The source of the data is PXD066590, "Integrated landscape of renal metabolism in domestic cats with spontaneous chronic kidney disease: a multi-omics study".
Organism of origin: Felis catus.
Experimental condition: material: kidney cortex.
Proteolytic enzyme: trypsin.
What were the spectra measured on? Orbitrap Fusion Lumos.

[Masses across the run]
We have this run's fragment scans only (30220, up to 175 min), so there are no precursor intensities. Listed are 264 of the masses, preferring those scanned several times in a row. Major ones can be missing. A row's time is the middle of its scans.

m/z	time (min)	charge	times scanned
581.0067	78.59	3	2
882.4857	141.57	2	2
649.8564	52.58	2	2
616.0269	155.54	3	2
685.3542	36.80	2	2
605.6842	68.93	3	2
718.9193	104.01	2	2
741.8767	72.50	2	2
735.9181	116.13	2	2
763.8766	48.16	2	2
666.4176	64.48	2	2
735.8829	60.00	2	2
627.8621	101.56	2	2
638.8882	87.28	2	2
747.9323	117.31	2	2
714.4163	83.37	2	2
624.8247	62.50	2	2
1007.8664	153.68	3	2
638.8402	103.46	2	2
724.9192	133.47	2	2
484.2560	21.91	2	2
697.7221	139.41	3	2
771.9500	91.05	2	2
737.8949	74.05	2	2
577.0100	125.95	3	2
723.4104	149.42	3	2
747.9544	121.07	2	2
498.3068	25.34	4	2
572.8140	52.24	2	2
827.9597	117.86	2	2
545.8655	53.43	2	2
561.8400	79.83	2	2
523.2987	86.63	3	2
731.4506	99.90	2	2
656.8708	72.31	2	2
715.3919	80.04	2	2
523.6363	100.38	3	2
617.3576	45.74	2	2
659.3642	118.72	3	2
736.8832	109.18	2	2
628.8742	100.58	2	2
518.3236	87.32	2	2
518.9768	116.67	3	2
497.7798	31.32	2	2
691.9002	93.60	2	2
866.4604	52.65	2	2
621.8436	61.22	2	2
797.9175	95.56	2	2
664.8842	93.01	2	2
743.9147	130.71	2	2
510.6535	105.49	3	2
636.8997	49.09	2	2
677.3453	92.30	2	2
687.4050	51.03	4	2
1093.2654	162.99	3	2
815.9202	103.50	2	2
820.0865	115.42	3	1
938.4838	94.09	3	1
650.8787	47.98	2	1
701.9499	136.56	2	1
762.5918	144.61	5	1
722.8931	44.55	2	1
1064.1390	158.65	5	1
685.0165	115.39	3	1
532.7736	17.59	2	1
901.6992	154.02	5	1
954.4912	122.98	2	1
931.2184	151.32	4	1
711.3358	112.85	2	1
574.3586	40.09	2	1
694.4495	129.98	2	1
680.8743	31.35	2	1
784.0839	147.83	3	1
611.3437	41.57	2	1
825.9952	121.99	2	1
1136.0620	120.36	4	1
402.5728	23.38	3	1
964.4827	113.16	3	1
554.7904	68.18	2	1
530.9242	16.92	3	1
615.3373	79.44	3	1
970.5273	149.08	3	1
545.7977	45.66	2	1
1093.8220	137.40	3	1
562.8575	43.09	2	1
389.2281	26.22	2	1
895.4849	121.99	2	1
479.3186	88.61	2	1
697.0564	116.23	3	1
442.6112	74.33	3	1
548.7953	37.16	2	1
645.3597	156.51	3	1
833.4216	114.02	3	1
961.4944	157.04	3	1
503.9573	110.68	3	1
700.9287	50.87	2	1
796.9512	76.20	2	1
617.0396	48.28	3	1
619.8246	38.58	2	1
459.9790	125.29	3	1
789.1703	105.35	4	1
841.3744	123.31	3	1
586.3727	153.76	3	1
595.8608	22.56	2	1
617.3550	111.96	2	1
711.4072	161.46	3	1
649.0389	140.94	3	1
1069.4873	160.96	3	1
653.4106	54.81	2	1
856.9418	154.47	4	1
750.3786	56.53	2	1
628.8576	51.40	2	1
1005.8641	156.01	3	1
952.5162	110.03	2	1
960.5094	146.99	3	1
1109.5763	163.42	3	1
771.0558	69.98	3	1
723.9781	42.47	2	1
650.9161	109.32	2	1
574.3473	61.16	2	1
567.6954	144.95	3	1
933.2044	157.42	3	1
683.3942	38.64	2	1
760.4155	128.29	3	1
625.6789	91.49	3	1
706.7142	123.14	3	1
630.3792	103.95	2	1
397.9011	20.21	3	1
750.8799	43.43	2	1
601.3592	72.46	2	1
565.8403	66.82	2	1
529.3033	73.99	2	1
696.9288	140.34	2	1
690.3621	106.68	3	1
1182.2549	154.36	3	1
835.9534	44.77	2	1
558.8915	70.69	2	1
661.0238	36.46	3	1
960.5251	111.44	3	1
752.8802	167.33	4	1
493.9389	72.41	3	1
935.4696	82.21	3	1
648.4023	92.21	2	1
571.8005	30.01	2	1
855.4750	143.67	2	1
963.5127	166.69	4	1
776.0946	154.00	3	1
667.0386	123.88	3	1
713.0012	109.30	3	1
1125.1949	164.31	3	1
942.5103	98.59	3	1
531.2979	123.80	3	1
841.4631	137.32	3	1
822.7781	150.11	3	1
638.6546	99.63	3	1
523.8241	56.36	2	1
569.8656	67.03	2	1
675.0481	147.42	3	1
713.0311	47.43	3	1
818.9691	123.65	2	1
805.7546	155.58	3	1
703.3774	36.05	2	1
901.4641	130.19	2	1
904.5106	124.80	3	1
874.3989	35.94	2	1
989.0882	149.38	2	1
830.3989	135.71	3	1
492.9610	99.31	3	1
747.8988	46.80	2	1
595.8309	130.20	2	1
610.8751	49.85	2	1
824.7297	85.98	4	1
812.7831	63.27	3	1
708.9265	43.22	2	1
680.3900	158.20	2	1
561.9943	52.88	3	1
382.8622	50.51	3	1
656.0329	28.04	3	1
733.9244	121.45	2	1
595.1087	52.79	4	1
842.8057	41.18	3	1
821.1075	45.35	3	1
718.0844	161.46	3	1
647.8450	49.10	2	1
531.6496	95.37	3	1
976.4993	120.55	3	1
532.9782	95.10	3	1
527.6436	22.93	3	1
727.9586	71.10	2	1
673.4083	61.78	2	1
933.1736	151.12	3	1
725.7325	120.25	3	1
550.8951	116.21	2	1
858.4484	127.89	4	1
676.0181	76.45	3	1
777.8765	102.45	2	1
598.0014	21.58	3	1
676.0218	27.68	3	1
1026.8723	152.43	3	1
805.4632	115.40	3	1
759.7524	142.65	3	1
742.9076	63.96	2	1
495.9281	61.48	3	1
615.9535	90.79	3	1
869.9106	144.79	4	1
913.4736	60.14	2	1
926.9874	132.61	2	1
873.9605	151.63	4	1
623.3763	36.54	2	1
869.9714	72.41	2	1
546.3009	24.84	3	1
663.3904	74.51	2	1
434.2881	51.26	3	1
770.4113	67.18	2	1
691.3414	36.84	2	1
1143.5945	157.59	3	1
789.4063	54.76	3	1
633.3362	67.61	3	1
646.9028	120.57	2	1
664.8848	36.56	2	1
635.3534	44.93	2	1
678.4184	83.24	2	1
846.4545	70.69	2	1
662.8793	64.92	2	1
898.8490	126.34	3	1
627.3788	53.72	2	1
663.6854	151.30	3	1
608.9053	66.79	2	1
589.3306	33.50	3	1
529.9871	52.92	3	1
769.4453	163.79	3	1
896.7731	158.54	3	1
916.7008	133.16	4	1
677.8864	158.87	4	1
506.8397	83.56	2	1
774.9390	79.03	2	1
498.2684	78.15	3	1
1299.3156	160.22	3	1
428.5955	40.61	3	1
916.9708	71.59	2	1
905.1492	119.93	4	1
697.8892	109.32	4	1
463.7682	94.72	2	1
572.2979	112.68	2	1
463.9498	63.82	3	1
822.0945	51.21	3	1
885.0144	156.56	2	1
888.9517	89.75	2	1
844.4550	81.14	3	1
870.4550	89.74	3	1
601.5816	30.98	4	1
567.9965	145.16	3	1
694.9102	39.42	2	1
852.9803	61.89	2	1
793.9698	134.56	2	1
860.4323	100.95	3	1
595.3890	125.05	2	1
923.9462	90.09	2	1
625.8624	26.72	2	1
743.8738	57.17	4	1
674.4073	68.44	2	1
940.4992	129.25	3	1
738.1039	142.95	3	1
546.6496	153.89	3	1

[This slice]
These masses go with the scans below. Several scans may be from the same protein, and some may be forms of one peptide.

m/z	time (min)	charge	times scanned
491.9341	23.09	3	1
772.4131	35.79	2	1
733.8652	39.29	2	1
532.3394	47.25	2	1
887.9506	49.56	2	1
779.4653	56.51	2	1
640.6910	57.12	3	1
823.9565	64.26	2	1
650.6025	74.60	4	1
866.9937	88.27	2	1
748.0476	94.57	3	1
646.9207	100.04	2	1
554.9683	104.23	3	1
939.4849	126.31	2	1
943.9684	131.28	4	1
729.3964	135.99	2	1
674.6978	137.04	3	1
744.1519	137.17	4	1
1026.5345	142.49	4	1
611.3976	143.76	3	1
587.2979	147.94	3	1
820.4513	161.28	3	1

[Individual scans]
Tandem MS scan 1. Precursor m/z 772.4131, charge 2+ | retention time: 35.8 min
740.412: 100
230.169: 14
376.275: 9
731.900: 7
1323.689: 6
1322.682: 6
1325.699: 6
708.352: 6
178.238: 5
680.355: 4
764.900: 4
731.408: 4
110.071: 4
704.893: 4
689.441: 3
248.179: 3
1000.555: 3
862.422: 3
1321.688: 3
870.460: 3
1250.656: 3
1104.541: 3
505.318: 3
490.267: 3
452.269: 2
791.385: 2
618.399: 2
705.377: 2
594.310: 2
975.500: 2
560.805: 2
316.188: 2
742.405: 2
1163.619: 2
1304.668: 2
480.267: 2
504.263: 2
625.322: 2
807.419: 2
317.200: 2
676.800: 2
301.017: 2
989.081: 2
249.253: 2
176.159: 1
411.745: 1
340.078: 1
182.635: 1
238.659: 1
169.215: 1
Fragment assignments: 376.275: y1 | 505.318: y2 | 618.399: y3 | 689.441: y4 | 317.200: b1 | 480.267: b2 | 594.310: b3 | 708.352: b4 | 1163.619: y8-CH4SO | 791.385: b5-CH4SO | 862.422: b6-CH4SO | 452.269: a2 | 680.355: a4 | 740.412: precursor-CH4SO^2 | 230.169: cleaved tag
Putative IDs:
1. [+229.1629]-SYNNM[+15.9949]ALEK[+229.1629] [probable, 90%]
Protein: Solute carrier family 5 member 12 (SLC5A12, A0ABI7XJU8)

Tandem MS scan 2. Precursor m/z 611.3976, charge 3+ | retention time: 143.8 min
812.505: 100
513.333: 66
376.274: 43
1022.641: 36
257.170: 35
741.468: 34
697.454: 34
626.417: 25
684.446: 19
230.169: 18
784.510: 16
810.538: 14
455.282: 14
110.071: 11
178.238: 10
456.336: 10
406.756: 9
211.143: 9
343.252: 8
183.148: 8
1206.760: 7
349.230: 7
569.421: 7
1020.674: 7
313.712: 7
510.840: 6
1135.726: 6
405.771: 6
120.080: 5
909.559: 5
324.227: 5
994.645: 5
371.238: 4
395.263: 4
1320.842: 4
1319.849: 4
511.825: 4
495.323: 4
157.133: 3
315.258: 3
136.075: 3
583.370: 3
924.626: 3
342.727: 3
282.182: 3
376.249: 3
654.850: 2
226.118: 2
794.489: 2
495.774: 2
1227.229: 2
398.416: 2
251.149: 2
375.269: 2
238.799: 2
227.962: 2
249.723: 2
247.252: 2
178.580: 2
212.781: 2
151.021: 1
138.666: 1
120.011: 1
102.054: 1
Fragment assignments: 376.274: y1 | 513.333: y2 | 257.170: y2^2 | 626.417: y3 | 313.712: y3^2 | 697.454: y4 | 349.230: y4^2 | 810.538: y5 | 405.771: y5^2 | 1020.674: y7 | 510.840: y7^2 | 343.252: b1 | 456.336: b2 | 569.421: b3 | 684.446: b4 | 741.468: b5 | 812.505: b6 | 909.559: b7 | 1022.641: b8 | 1135.726: b9 | 1206.760: b10 | 1319.849: b11 | 495.323: y2-H2O | 794.489: b6-H2O | 315.258: a1 | 784.510: a6 | 994.645: a8 | 183.148: internal PL-CO | 211.143: internal PL | 226.118: internal GAP | 251.149: internal IH | 282.182: internal APL | 324.227: internal PLI | 395.263: internal APLI | 110.071: imm(H) | 230.169: cleaved tag | 1320.842: b11 isotope
Putative IDs:
1. [+229.1629]-LLLDGAPLIAIHK[+229.1629] [secure, 99%]
Protein: Haloacid dehalogenase-like hydrolase domain-containing protein 2 (HDHD2, A0ABI7XPW8)

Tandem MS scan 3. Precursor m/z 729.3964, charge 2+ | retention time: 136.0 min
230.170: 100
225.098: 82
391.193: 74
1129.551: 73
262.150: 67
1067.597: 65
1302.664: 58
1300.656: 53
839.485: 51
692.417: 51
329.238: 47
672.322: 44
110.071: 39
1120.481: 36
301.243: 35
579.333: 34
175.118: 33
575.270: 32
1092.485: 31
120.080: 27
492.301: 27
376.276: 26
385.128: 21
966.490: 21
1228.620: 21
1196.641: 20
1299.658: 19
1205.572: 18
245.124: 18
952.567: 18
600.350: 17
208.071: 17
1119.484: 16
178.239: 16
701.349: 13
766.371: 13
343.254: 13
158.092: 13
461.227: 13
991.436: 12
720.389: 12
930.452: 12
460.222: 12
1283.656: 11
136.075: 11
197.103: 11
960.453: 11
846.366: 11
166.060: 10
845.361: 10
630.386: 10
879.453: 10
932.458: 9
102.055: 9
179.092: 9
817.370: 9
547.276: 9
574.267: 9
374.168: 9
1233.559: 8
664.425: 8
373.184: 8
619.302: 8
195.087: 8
Fragment assignments: 175.118: y1 | 262.150: y2 | 391.193: y3 | 619.302: y5 | 766.371: y6 | 879.453: y7 | 966.490: y8 | 1129.551: y9 | 329.238: b1 | 492.301: b2 | 579.333: b3 | 692.417: b4 | 839.485: b5 | 952.567: b6 | 1067.597: b7 | 1196.641: b8 | 158.092: y1-NH3 | 245.124: y2-NH3 | 373.184: y3-H2O | 374.168: y3-NH3 | 301.243: a1 | 664.425: a4 | 720.389: precursor-H2O^2 | 102.055: imm(E) | 120.080: imm(F) | 136.075: imm(Y) | 230.170: cleaved tag
Putative IDs:
1. [+229.1629]-VYSLFLDESR [secure, 99%]
Protein: RuvB-like helicase (RUVBL2, A0ABI7YDC1)

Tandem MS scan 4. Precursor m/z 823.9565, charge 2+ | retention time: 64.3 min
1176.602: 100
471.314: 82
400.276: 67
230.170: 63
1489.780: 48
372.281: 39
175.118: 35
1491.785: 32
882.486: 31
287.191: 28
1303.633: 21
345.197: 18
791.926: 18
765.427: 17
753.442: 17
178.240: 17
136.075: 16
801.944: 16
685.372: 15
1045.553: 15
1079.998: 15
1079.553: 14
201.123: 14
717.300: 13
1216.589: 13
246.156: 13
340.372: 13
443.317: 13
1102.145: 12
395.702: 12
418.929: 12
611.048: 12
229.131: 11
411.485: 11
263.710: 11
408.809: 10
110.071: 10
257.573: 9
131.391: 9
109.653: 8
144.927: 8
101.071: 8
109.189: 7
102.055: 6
Fragment assignments: 175.118: y1 | 765.427: y6 | 1079.553: y9 | 1176.602: y10 | 287.191: b1 | 400.276: b2 | 471.314: b3 | 753.442: b6 | 882.486: b7 | 1045.553: b8 | 372.281: a2 | 443.317: a3 | 201.123: internal VT | 101.071: imm(Q) | 102.055: imm(E) | 136.075: imm(Y) | 230.170: cleaved tag
Putative IDs:
1. [+229.1629]-GLAPGQEYQVTVR [secure, 99%]
Protein: Tenascin XB (TNXB, A0ABI7YZP1)

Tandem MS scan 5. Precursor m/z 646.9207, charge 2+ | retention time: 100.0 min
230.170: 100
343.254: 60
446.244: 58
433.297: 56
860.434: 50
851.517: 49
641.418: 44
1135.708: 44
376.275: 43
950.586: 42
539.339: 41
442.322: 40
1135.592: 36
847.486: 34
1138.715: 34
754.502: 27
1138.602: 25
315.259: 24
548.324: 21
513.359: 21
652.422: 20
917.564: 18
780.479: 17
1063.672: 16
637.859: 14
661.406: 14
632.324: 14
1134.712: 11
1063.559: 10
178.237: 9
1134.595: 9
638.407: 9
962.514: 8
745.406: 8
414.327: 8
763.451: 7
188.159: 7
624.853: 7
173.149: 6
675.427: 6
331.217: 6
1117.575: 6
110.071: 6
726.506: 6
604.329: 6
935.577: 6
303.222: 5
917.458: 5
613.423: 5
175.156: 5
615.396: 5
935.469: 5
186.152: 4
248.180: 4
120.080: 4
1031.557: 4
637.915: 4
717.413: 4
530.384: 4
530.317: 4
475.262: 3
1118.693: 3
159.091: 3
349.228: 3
Fragment assignments: 376.275: y1 | 539.339: y2 | 652.422: y3 | 780.479: y4 | 851.517: y5 | 950.586: y6 | 343.254: b1 | 442.322: b2 | 513.359: b3 | 641.418: b4 | 754.502: b5 | 917.564: b6 | 763.451: y4-NH3 | 315.259: a1 | 414.327: a2 | 613.423: a4 | 726.506: a5 | 637.915: precursor-H2O^2 | 638.407: precursor-NH3^2 | 230.170: cleaved tag
Putative IDs:
1. [+229.1629]-LVAQLYK[+229.1629] [secure, 99%]
Protein: Citrate synthase (CS, A0ABI7ZYG6)
Another precursor seems to contribute: [+229.1629]-TDWLDGK[+229.1629] (2+), giving 433.297: y2 | 446.244: b2 | 548.324: y3 | 632.324: b3 | 661.406: y4 | 745.406: b4 | 847.486: y5 | 860.434: b5 | 917.458: b6 | 962.514: y6

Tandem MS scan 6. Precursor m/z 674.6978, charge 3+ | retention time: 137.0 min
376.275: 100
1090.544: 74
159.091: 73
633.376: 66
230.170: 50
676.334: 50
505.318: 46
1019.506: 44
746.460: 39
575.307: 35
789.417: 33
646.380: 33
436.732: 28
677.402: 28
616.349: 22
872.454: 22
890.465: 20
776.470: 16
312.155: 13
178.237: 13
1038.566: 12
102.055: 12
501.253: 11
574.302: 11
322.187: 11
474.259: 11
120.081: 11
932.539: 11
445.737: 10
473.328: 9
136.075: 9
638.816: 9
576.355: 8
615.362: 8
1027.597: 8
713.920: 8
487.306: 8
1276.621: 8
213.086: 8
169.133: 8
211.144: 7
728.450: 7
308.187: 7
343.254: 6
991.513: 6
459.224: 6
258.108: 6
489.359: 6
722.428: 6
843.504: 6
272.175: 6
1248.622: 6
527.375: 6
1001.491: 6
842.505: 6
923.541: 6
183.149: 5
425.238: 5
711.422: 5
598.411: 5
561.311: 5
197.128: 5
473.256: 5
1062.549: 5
Fragment assignments: 376.275: y1 | 505.318: y2 | 633.376: y3 | 746.460: y4 | 932.539: y5 | 561.311: b3 | 676.334: b4 | 789.417: b5 | 890.465: b6 | 1019.506: b7 | 1090.544: b8 | 1276.621: b9 | 487.306: y2-H2O | 615.362: y3-H2O | 616.349: y3-NH3 | 308.187: y3-H2O^2 | 728.450: y4-H2O | 872.454: b6-H2O | 1001.491: b7-H2O | 991.513: a7 | 1062.549: a8 | 1248.622: a9 | 258.108: internal QE | 102.055: imm(E) | 159.091: imm(W) | 230.170: cleaved tag
Putative IDs:
1. [+229.1629]-TTEDLTEAWLQEK[+229.1629] [secure, 99%]
Protein: ADF-H domain-containing protein (POLR2E, A0ABI7X4Z5)

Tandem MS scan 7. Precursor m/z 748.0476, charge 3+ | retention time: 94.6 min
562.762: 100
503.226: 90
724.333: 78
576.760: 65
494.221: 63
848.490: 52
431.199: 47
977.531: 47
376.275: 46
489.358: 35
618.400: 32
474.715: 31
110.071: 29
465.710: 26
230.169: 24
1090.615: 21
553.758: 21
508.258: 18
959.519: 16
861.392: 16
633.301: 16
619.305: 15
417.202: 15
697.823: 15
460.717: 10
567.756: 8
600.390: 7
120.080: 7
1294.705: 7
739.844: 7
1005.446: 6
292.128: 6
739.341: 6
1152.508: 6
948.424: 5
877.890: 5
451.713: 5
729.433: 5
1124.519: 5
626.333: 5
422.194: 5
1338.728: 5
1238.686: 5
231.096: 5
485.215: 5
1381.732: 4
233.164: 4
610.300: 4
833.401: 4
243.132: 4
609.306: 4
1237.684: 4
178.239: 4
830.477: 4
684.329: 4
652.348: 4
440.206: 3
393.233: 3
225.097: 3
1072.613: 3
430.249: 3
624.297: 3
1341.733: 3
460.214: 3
Fragment assignments: 376.275: y1 | 489.358: y2 | 618.400: y3 | 848.490: y5 | 977.531: y6 | 1090.615: y7 | 1237.684: y8 | 1294.705: y9 | 1381.732: y10 | 393.233: b1 | 508.258: b2 | 609.306: b3 | 724.333: b4 | 861.392: b5 | 431.199: b5^2 | 948.424: b6 | 474.715: b6^2 | 1005.446: b7 | 503.226: b7^2 | 1152.508: b8 | 576.760: b8^2 | 633.301: b9^2 | 697.823: b10^2 | 600.390: y3-H2O | 729.433: y4-H2O | 830.477: y5-H2O | 959.519: y6-H2O | 1072.613: y7-H2O | 422.194: b5-H2O^2 | 465.710: b6-H2O^2 | 494.221: b7-H2O^2 | 567.756: b8-H2O^2 | 624.297: b9-H2O^2 | 739.341: b11-H2O^2 | 833.401: a5 | 1124.519: a8 | 225.097: internal HS | 231.096: internal ET | 243.132: internal IE | 292.128: internal SGF | 110.071: imm(H) | 120.080: imm(F) | 230.169: cleaved tag | 739.844: b11-H2O^2 isotope | 1238.686: y8 isotope
Putative IDs:
1. [+229.1629]-YDTDHSGFIETEELK[+229.1629] [secure, 99%]
Protein: Calbindin (CALB1, A0ABI7YN78)

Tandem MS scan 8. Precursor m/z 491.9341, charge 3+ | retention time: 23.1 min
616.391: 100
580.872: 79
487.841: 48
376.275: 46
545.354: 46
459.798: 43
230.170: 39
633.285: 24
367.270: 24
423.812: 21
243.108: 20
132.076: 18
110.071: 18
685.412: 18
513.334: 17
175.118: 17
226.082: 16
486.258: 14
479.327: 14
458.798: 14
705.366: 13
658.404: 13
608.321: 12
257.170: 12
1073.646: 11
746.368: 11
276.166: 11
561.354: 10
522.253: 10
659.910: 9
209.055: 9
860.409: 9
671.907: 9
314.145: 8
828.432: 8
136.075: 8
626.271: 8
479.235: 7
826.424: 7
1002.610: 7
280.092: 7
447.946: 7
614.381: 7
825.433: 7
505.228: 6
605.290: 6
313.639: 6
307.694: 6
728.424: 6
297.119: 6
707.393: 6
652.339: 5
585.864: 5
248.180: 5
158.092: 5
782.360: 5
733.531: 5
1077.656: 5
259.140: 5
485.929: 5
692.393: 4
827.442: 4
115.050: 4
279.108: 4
Fragment assignments: 376.275: y1 | 513.334: y2 | 257.170: y2^2 | 614.381: y3 | 307.694: y3^2 | 728.424: y4 | 505.228: b2 | 633.285: b3 | 746.368: b4 | 860.409: b5 | 605.290: a3 | 485.929: precursor-H2O^3 | 486.258: precursor-NH3^3 | 110.071: imm(H) | 230.170: cleaved tag
Putative IDs:
1. [+229.1629]-DC[+57.0215]QLNTHK[+229.1629] [secure, 99%]
Protein: Tripartite motif containing 28 (TRIM28, A0ABI8APN6)

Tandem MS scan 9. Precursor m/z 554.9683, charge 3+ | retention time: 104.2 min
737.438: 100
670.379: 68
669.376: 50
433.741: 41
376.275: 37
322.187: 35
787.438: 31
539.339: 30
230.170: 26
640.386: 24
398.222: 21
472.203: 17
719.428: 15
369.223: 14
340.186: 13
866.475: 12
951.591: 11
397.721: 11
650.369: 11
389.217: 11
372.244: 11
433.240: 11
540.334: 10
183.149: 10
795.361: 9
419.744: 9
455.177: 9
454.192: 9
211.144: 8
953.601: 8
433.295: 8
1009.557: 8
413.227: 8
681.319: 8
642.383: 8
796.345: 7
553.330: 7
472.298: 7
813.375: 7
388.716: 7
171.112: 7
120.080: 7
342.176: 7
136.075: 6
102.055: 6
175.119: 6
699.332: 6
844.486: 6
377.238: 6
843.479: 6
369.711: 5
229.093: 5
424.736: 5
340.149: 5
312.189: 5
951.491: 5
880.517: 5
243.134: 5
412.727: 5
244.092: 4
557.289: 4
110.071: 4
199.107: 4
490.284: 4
Fragment assignments: 376.275: y1 | 539.339: y2 | 640.386: y3 | 737.438: y4 | 369.223: y4^2 | 244.092: b2 | 472.203: b4 | 699.332: b6 | 813.375: b7 | 719.428: y4-H2O | 340.149: b3-NH3 | 454.192: b4-H2O | 455.177: b4-NH3 | 681.319: b6-H2O | 795.361: b7-H2O | 796.345: b7-NH3 | 312.189: internal IPT | 342.176: internal INN | 136.075: imm(Y) | 230.170: cleaved tag
Putative IDs:
1. QDLDINNIPTYK[+229.1629] [secure, 99%]
Protein: Calbindin (CALB1, A0ABI7YN78)

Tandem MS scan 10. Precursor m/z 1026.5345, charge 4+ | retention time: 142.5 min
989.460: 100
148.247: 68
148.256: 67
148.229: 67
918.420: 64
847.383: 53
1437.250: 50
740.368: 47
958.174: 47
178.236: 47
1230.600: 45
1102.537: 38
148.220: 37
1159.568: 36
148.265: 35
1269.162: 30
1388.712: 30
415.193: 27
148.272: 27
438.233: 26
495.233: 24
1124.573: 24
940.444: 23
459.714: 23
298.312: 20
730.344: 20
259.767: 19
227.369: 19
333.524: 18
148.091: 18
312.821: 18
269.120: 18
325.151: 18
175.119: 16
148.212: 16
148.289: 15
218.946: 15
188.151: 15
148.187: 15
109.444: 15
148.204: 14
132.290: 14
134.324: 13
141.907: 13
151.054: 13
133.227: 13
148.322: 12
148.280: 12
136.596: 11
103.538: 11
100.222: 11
Fragment assignments: 175.119: y1 | 740.368: y8 | 940.444: y10 | 1124.573: y12 | 958.174: y27^3 | 847.383: b5 | 918.420: b6 | 989.460: b7 | 1102.537: b8 | 1159.568: b9 | 1230.600: b10 | 438.233: internal PPAAT
Putative IDs:
1. [+229.1629]-EEETEAAIGAPPAATEGPETK[+229.1629]PVLMALAEGPGAEGPR via the M+1 peak [probable, 90%]
Protein: Tripartite motif containing 28 (TRIM28, A0ABI8APN6)

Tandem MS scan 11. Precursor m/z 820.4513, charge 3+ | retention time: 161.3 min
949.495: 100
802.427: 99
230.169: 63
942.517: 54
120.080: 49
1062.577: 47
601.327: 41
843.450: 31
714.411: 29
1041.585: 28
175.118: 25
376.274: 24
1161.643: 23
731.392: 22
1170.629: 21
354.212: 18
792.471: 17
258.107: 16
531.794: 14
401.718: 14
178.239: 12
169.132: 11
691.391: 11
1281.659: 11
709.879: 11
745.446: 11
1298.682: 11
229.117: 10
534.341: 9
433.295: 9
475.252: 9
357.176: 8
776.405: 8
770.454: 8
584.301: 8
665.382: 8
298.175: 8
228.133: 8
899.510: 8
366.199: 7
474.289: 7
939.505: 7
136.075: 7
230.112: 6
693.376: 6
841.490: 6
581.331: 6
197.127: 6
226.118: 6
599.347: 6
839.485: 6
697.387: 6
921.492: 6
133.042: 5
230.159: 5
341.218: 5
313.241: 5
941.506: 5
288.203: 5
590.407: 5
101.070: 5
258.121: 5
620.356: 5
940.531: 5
Fragment assignments: 175.118: y1 | 601.327: y5 | 714.411: y6 | 843.450: y7 | 942.517: y8 | 1041.585: y9 | 1170.629: y10 | 1298.682: y11 | 474.289: b2 | 731.392: b4 | 802.427: b5 | 949.495: b6 | 1062.577: b7 | 1161.643: b8 | 584.301: y5-NH3 | 697.387: y6-NH3 | 1281.659: y11-NH3 | 169.132: internal PV-CO | 197.127: internal PV | 228.133: internal VQ | 229.117: internal EV | 230.112: internal QE-CO | 258.107: internal QE | 298.175: internal PVT | 341.218: internal LVQ | 357.176: internal VQE | 101.070: imm(Q) | 120.080: imm(F) | 230.169: cleaved tag
Putative IDs:
1. [+229.1629]-IMQEAFLVQEVVELPVTER [secure, 99%]
Protein: Rab-GAP TBC domain-containing protein (TBC1D10A, A0ABI7YQQ4)

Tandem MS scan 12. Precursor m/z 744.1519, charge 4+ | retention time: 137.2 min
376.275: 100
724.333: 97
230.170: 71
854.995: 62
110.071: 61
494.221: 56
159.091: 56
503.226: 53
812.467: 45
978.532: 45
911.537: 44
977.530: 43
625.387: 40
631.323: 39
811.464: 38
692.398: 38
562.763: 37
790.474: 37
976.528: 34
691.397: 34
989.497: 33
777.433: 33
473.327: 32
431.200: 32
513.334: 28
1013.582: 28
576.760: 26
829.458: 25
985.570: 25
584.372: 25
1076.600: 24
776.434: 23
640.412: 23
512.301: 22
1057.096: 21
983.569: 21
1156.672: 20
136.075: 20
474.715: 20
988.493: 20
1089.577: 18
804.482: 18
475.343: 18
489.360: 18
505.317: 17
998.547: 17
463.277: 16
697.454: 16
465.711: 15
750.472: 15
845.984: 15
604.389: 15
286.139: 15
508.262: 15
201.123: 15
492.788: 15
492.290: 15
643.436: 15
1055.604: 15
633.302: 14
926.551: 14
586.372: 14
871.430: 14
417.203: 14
Compared with scan 7, the neutral mass is about 731.46 Da heavier. Shared peaks include scan 7's b4, b5^2, b6^2, b7^2, b8^2, b9^2, y1 and y2.
Fragment assignments: 376.275: y1 | 489.360: y2 | 750.472: y4 | 790.474: y9^2 | 854.995: y10^2 | 911.537: y11^2 | 1013.582: y13^2 | 1057.096: y14^2 | 508.262: b2 | 724.333: b4 | 431.200: b5^2 | 474.715: b6^2 | 503.226: b7^2 | 576.760: b8^2 | 633.302: b9^2 | 845.984: y10-H2O^2 | 465.711: b6-H2O^2 | 494.221: b7-H2O^2 | 110.071: imm(H) | 136.075: imm(Y) | 230.170: cleaved tag
Putative IDs:
1. [+229.1629]-YDTDHSGFIETEELK[+229.1629]NFLK[+229.1629] [secure, 99%]
Protein: Calbindin (CALB1, A0ABI7YN78)

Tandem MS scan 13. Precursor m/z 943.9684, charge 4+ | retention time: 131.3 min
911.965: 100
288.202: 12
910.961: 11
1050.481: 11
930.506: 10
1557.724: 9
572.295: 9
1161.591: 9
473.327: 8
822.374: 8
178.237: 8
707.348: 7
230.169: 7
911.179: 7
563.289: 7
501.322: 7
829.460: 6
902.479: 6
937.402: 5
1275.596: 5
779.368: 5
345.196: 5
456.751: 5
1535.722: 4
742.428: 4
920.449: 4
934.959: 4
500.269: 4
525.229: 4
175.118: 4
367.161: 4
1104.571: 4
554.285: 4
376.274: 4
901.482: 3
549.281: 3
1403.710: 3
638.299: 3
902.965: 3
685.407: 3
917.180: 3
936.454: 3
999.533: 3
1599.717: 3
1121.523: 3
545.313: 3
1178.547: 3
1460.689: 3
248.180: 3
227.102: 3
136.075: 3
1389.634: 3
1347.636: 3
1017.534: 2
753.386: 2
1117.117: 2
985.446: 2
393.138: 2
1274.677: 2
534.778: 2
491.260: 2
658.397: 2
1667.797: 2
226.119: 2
Fragment assignments: 175.118: y1 | 549.281: y4 | 707.348: y6 | 822.374: y7 | 937.402: y8 | 1050.481: y9 | 1121.523: y10 | 1178.547: y11 | 1275.596: y12 | 638.299: y12^2 | 1389.634: y14 | 1557.724: y16 | 779.368: y16^2 | 501.322: b3 | 685.407: b5 | 742.428: b6 | 829.460: b7 | 930.506: b8 | 1017.534: b9 | 1104.571: b10 | 1161.591: b11 | 1274.677: b12 | 1403.710: b13 | 1535.722: y33-NH3^2 | 999.533: b9-H2O | 473.327: a3 | 226.119: internal PAG | 230.169: cleaved tag
Putative IDs:
1. [+229.1629]-LASPSGSTSSGLEVVAPEGTSAPAGGPGALDDSATIC[+57.0215]R via the M+1 peak [secure, 99%]
Protein: Tripartite motif containing 28 (TRIM28, A0ABI8APN6)

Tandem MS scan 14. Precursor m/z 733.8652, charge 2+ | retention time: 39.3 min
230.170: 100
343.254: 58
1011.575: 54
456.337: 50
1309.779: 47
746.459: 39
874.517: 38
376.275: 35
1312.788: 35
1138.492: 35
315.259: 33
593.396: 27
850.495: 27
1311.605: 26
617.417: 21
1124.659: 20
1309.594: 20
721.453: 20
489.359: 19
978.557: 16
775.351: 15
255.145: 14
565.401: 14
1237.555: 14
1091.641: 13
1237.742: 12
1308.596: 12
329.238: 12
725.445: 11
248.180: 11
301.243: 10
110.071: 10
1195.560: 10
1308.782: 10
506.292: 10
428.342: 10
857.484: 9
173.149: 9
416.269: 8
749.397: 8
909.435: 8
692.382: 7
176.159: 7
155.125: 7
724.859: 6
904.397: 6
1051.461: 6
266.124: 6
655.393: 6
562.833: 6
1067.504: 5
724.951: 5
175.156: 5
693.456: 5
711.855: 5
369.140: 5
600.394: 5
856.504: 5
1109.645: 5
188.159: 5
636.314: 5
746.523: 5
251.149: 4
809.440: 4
Fragment assignments: 775.351: y7 | 904.397: y8 | 1051.461: y9 | 1138.492: y10 | 329.238: b1 | 416.269: b2 | 692.382: b4 | 749.397: b5 | 909.435: b6 | 1067.504: b8 | 1195.560: b9 | 255.145: y2-NH3 | 301.243: a1 | 724.859: precursor-H2O^2 | 230.170: cleaved tag
Putative IDs:
1. [+229.1629]-VSFEGC[+57.0215]TGQPR [probable, 90%]
Protein: Cadherin-1 (CDH1, A0ABI7W4I5)

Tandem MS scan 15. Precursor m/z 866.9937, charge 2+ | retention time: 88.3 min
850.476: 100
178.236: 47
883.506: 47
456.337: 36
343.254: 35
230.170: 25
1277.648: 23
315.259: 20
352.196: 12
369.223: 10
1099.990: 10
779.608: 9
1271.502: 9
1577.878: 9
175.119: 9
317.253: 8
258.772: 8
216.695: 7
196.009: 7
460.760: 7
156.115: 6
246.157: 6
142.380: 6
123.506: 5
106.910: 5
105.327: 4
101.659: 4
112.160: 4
Fragment assignments: 175.119: y1 | 369.223: y3 | 850.476: y8 | 1277.648: y12 | 343.254: b1 | 456.337: b2 | 883.506: b6 | 352.196: y3-NH3 | 315.259: a1 | 230.170: cleaved tag
Putative IDs:
1. [+229.1629]-ILPQSDPSPVTPPR [probable, 90%]
Protein: Tenascin XB (TNXB, A0ABI7YZP1)

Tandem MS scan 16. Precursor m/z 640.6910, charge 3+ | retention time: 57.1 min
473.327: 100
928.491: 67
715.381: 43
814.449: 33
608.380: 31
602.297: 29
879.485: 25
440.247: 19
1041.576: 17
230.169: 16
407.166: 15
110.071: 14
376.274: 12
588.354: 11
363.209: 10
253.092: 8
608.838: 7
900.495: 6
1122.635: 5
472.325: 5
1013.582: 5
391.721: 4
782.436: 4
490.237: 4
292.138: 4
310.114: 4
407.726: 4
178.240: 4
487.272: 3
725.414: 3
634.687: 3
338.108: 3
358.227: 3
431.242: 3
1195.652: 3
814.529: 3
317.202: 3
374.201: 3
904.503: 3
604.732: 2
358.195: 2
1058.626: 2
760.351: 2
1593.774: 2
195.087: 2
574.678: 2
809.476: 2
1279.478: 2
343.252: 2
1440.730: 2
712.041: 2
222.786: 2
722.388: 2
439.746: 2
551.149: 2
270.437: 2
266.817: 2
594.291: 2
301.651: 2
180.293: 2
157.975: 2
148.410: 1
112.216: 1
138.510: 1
Fragment assignments: 376.274: y1 | 473.327: y2 | 588.354: y3 | 725.414: y4 | 363.209: y4^2 | 782.436: y5 | 391.721: y5^2 | 879.485: y6 | 440.247: y6^2 | 358.227: b1 | 487.272: b2 | 602.297: b3 | 715.381: b4 | 814.449: b5 | 928.491: b6 | 1041.576: b7 | 1195.652: b9 | 431.242: y6-H2O^2 | 900.495: a6 | 1013.582: a7 | 634.687: precursor-H2O^3 | 195.087: internal GH | 253.092: internal HD | 292.138: internal PGH | 310.114: internal GHD | 407.166: internal PGHD | 110.071: imm(H) | 230.169: cleaved tag
Putative IDs:
1. [+229.1629]-QEDLVNIPGHDPK[+229.1629] [secure, 99%]
Protein: Solute carrier family 5 member 12 (SLC5A12, A0ABI7XJU8)

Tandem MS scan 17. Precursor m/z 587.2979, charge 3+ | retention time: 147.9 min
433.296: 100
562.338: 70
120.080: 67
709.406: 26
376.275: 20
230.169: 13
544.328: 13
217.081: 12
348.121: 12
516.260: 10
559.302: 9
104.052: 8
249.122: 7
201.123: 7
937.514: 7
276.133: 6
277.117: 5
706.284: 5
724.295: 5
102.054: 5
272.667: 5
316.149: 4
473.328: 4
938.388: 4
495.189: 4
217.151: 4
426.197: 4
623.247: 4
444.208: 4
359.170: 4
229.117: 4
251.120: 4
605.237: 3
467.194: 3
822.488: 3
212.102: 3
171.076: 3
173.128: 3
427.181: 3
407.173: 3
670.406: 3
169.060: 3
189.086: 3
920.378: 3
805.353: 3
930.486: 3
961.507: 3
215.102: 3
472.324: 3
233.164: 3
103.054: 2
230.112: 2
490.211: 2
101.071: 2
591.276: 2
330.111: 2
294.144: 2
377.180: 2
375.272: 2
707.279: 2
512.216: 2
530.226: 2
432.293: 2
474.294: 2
Fragment assignments: 376.275: y1 | 433.296: y2 | 217.151: y2^2 | 562.338: y3 | 709.406: y4 | 822.488: y5 | 937.514: y6 | 217.081: b2 | 348.121: b3 | 495.189: b4 | 623.247: b5 | 724.295: b6 | 938.388: b8 | 544.328: y3-H2O | 272.667: y3-H2O^2 | 330.111: b3-H2O | 605.237: b5-H2O | 706.284: b6-H2O | 805.353: b7-H2O | 920.378: b8-H2O | 189.086: a2 | 467.194: a4 | 173.128: internal TV-CO | 201.123: internal TV | 212.102: internal QT-H2O | 215.102: internal VD | 229.117: internal DL | 230.112: internal QT | 249.122: internal FE-CO | 276.133: internal FQ | 277.117: internal FE | 316.149: internal TVD | 359.170: internal FQT-H2O | 377.180: internal FQT | 407.173: internal MFQ | 444.208: internal QTVD | 101.071: imm(Q) | 102.054: imm(E) | 104.052: imm(M) | 120.080: imm(F) | 230.169: cleaved tag
Putative IDs:
1. TDMFQTVDLFEGK[+229.1629] [secure, 99%]
Protein: Transgelin (TAGLN, A0ABI8ADB1)

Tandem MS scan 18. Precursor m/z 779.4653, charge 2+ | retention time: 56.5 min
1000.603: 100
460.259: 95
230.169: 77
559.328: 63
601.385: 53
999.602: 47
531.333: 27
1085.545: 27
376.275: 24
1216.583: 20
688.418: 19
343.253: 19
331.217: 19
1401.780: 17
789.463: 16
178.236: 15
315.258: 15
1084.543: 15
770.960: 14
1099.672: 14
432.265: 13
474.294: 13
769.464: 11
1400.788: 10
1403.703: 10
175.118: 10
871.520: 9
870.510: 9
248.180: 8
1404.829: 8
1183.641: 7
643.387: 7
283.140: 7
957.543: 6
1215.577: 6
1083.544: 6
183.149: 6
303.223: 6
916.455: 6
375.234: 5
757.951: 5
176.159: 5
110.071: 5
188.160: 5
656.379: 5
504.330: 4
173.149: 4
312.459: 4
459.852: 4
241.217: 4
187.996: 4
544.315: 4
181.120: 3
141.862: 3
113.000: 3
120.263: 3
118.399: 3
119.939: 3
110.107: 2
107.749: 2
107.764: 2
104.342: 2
Fragment assignments: 376.275: y1 | 504.330: y2 | 601.385: y3 | 688.418: y4 | 789.463: y5 | 999.602: y7 | 331.217: b1 | 460.259: b2 | 559.328: b3 | 656.379: b4 | 769.464: b5 | 870.510: b6 | 957.543: b7 | 303.223: a1 | 432.265: a2 | 531.333: a3 | 230.169: cleaved tag | 871.520: b6 isotope
Putative IDs:
1. [+229.1629]-TEVPLTSPQK[+229.1629] [secure, 99%]
Protein: MD-2-related lipid-recognition domain-containing protein (GM2A, A0ABI7ZVF6)

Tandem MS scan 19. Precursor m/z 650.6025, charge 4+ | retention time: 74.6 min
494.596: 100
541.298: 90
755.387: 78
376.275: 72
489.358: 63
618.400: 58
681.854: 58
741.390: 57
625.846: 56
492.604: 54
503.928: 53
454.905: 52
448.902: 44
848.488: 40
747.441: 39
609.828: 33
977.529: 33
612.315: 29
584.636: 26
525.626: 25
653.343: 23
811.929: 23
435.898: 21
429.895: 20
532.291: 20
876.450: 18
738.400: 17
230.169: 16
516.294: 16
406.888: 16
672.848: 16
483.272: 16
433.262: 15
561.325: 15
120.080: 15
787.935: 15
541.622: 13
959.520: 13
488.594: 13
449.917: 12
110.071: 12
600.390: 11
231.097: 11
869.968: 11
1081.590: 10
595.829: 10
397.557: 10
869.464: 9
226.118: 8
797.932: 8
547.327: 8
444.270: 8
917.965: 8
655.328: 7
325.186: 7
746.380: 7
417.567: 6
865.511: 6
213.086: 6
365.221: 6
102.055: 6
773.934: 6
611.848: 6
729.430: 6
Compared with scan 7, the neutral mass is about 357.26 Da heavier. Recurring here: scan 7's y1, y2, y3, y5 and y6. Moved by the same mass, divided by the ion's charge: that scan's b2 to 865.511 (b3 here), b4 to 1081.590 (b5 here), b5^2 to 609.828 (b6^2 here), b6^2 to 653.343 (b7^2 here), b7^2 to 681.854 (b8^2 here).
Fragment assignments: 376.275: y1 | 489.358: y2 | 618.400: y3 | 747.441: y4 | 848.488: y5 | 977.529: y6 | 865.511: b3 | 433.262: b3^2 | 1081.590: b5 | 541.298: b5^2 | 609.828: b6^2 | 406.888: b6^3 | 653.343: b7^2 | 435.898: b7^3 | 681.854: b8^2 | 454.905: b8^3 | 755.387: b9^2 | 503.928: b9^3 | 811.929: b10^2 | 541.622: b10^3 | 876.450: b11^2 | 584.636: b11^3 | 600.390: y3-H2O | 729.430: y4-H2O | 365.221: y4-H2O^2 | 959.520: y6-H2O | 532.291: b5-H2O^2 | 672.848: b8-H2O^2 | 746.380: b9-H2O^2 | 917.965: b12-H2O^2 | 213.086: internal ET-H2O | 231.097: internal ET | 102.055: imm(E) | 110.071: imm(H) | 120.080: imm(F) | 230.169: cleaved tag
Putative IDs:
1. [+229.1629]-K[+229.1629]YDTDHSGFIETEELK[+229.1629] [secure, 99%]
Protein: Calbindin (CALB1, A0ABI7YN78)

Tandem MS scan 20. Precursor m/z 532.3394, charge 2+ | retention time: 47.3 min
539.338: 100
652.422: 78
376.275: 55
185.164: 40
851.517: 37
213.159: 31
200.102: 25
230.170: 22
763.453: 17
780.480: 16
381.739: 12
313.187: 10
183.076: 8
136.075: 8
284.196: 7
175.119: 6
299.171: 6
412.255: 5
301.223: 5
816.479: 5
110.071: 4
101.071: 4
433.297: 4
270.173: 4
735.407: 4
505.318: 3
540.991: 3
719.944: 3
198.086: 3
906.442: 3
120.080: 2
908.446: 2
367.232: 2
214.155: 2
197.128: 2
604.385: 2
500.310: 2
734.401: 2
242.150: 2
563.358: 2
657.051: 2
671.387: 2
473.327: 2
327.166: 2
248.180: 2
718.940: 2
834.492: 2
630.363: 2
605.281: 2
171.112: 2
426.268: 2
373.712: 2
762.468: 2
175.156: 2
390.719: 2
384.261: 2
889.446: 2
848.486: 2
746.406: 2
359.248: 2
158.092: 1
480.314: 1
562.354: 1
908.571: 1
Relative to scan 5, this peptide measures about 229.16 Da lighter. Recurring here: that scan's y1, y2, y3, y4 and y5. Shifted by that mass: that scan's b2 to 213.159, b3 to 284.196, b4 to 412.255.
Fragment assignments: 376.275: y1 | 539.338: y2 | 652.422: y3 | 780.480: y4 | 851.517: y5 | 213.159: b2 | 284.196: b3 | 412.255: b4 | 359.248: y1-NH3 | 762.468: y4-H2O | 763.453: y4-NH3 | 834.492: y5-NH3 | 185.164: a2 | 384.261: a4 | 171.112: internal VA | 200.102: internal AQ | 214.155: internal QL-CO | 242.150: internal QL | 299.171: internal VAQ | 313.187: internal AQL | 101.071: imm(Q) | 136.075: imm(Y) | 230.170: cleaved tag
Putative IDs:
1. LVAQLYK[+229.1629] [secure, 98%]
Protein: Citrate synthase (CS, A0ABI7ZYG6)

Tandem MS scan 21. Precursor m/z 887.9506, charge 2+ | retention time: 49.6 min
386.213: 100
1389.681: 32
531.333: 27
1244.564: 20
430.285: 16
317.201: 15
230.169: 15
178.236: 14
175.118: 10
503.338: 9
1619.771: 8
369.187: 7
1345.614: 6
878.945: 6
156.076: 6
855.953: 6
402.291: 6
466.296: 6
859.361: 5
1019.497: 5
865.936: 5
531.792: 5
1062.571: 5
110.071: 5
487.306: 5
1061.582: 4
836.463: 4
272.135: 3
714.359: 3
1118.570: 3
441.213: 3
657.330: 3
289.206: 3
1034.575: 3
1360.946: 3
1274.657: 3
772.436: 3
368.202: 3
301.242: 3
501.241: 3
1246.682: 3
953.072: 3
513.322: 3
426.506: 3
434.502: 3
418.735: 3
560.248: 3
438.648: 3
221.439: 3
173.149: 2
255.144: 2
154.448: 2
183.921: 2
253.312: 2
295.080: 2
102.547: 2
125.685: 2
Fragment assignments: 175.118: y1 | 386.213: y3 | 501.241: y4 | 657.330: y6 | 1244.564: y12 | 1345.614: y13 | 317.201: b1 | 430.285: b2 | 531.333: b3 | 772.436: b6 | 1019.497: b8 | 1118.570: b9 | 1274.657: b11 | 1389.681: b12 | 272.135: y2-NH3 | 368.202: y3-H2O | 369.187: y3-NH3 | 513.322: b3-H2O | 289.206: a1 | 402.291: a2 | 503.338: a3 | 878.945: precursor-H2O^2 | 230.169: cleaved tag
Putative IDs:
1. [+229.1629]-SLTPGSSC[+57.0215]VGVDPNR [secure, 99%]
Protein: Carboxypeptidase A1 (CPA1, A0ABI7WM76)

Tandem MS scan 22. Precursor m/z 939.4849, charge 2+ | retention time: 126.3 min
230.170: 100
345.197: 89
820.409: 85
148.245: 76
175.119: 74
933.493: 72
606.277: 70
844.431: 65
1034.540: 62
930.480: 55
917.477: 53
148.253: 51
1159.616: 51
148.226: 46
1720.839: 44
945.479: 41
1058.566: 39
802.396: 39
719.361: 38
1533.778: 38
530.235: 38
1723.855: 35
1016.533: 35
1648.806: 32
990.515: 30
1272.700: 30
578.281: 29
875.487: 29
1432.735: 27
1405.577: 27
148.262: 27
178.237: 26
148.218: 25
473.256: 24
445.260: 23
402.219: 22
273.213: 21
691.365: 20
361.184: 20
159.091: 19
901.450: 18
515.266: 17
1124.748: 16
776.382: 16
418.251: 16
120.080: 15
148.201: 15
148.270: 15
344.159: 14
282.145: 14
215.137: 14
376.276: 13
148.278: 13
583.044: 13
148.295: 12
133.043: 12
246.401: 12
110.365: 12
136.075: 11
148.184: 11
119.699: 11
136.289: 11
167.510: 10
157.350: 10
Fragment assignments: 175.119: y1 | 361.184: y3 | 844.431: y7 | 945.479: y8 | 1058.566: y9 | 1159.616: y10 | 1272.700: y11 | 1432.735: y12 | 1533.778: y13 | 345.197: b1 | 606.277: b3 | 719.361: b4 | 820.409: b5 | 933.493: b6 | 1034.540: b7 | 344.159: y3-NH3 | 530.235: y4-NH3 | 802.396: b5-H2O | 1016.533: b7-H2O | 418.251: a2 | 578.281: a3 | 691.365: a4 | 930.480: precursor-H2O^2 | 215.137: internal LT | 133.043: imm(C(cam)) | 159.091: imm(W) | 230.170: cleaved tag
Putative IDs:
1. [+229.1629]-DTC[+57.0215]LTITPTVWGER [secure, 99%]
Protein: Carbohydrate kinase FGGY N-terminal domain-containing protein (A0ABI7ZVS4)

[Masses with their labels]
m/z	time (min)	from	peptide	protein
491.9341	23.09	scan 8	[+229.1629]-DC[+57.0215]QLNTHK[+229.1629]	TRIM28
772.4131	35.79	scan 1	[+229.1629]-SYNNM[+15.9949]ALEK[+229.1629]	SLC5A12
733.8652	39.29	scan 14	[+229.1629]-VSFEGC[+57.0215]TGQPR	CDH1
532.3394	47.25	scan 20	LVAQLYK[+229.1629]	Citrate synthase (A0ABI7ZYG6)
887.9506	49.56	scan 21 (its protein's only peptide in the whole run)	[+229.1629]-SLTPGSSC[+57.0215]VGVDPNR	CPA1 (rests on one peptide)
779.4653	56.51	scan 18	[+229.1629]-TEVPLTSPQK[+229.1629]	GM2A
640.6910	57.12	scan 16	[+229.1629]-QEDLVNIPGHDPK[+229.1629]	SLC5A12
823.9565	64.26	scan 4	[+229.1629]-GLAPGQEYQVTVR	TNXB
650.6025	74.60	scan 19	[+229.1629]-K[+229.1629]YDTDHSGFIETEELK[+229.1629]	CALB1
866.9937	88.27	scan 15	[+229.1629]-ILPQSDPSPVTPPR	TNXB
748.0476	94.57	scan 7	[+229.1629]-YDTDHSGFIETEELK[+229.1629]	CALB1
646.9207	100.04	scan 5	[+229.1629]-LVAQLYK[+229.1629]	Citrate synthase (A0ABI7ZYG6)
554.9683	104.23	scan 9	QDLDINNIPTYK[+229.1629]	CALB1
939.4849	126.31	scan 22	[+229.1629]-DTC[+57.0215]LTITPTVWGER	Carbohydrate kinase FGGY N-terminal domain-containing protein (A0ABI7ZVS4)
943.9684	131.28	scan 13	[+229.1629]-LASPSGSTSSGLEVVAPEGTSAPAGGPGALDDSATIC[+57.0215]R via the M+1 peak	TRIM28
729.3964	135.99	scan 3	[+229.1629]-VYSLFLDESR	RUVBL2
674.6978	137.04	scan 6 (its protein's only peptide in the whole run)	[+229.1629]-TTEDLTEAWLQEK[+229.1629]	POLR2E (rests on one peptide)
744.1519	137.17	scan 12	[+229.1629]-YDTDHSGFIETEELK[+229.1629]NFLK[+229.1629]	CALB1
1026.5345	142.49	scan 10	[+229.1629]-EEETEAAIGAPPAATEGPETK[+229.1629]PVLMALAEGPGAEGPR via the M+1 peak	TRIM28
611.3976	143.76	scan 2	[+229.1629]-LLLDGAPLIAIHK[+229.1629]	HDHD2
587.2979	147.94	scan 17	TDMFQTVDLFEGK[+229.1629]	TAGLN
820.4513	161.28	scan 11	[+229.1629]-IMQEAFLVQEVVELPVTER	TBC1D10A

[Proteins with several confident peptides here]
- Scans 1 and 16: 2 peptides of Solute carrier family 5 member 12 (SLC5A12, A0ABI7XJU8). These scans cover residues 592-604 and 607-615 of its 619 residues.
- Scans 4 and 15: 2 peptides of Tenascin XB (TNXB, A0ABI7YZP1). These scans cover residues 808-820 and 1396-1409 of its 4102 residues.
- Scans 7, 9, 12 and 19: 4 peptides of Calbindin (CALB1, A0ABI7YN78). These scans cover residues 109-128 and 224-235 of its 261 residues.
- Scans 8, 10 and 13: 3 peptides of Tripartite motif containing 28 (TRIM28, A0ABI8APN6). These scans cover residues 229-236 and 553-627 of its 833 residues.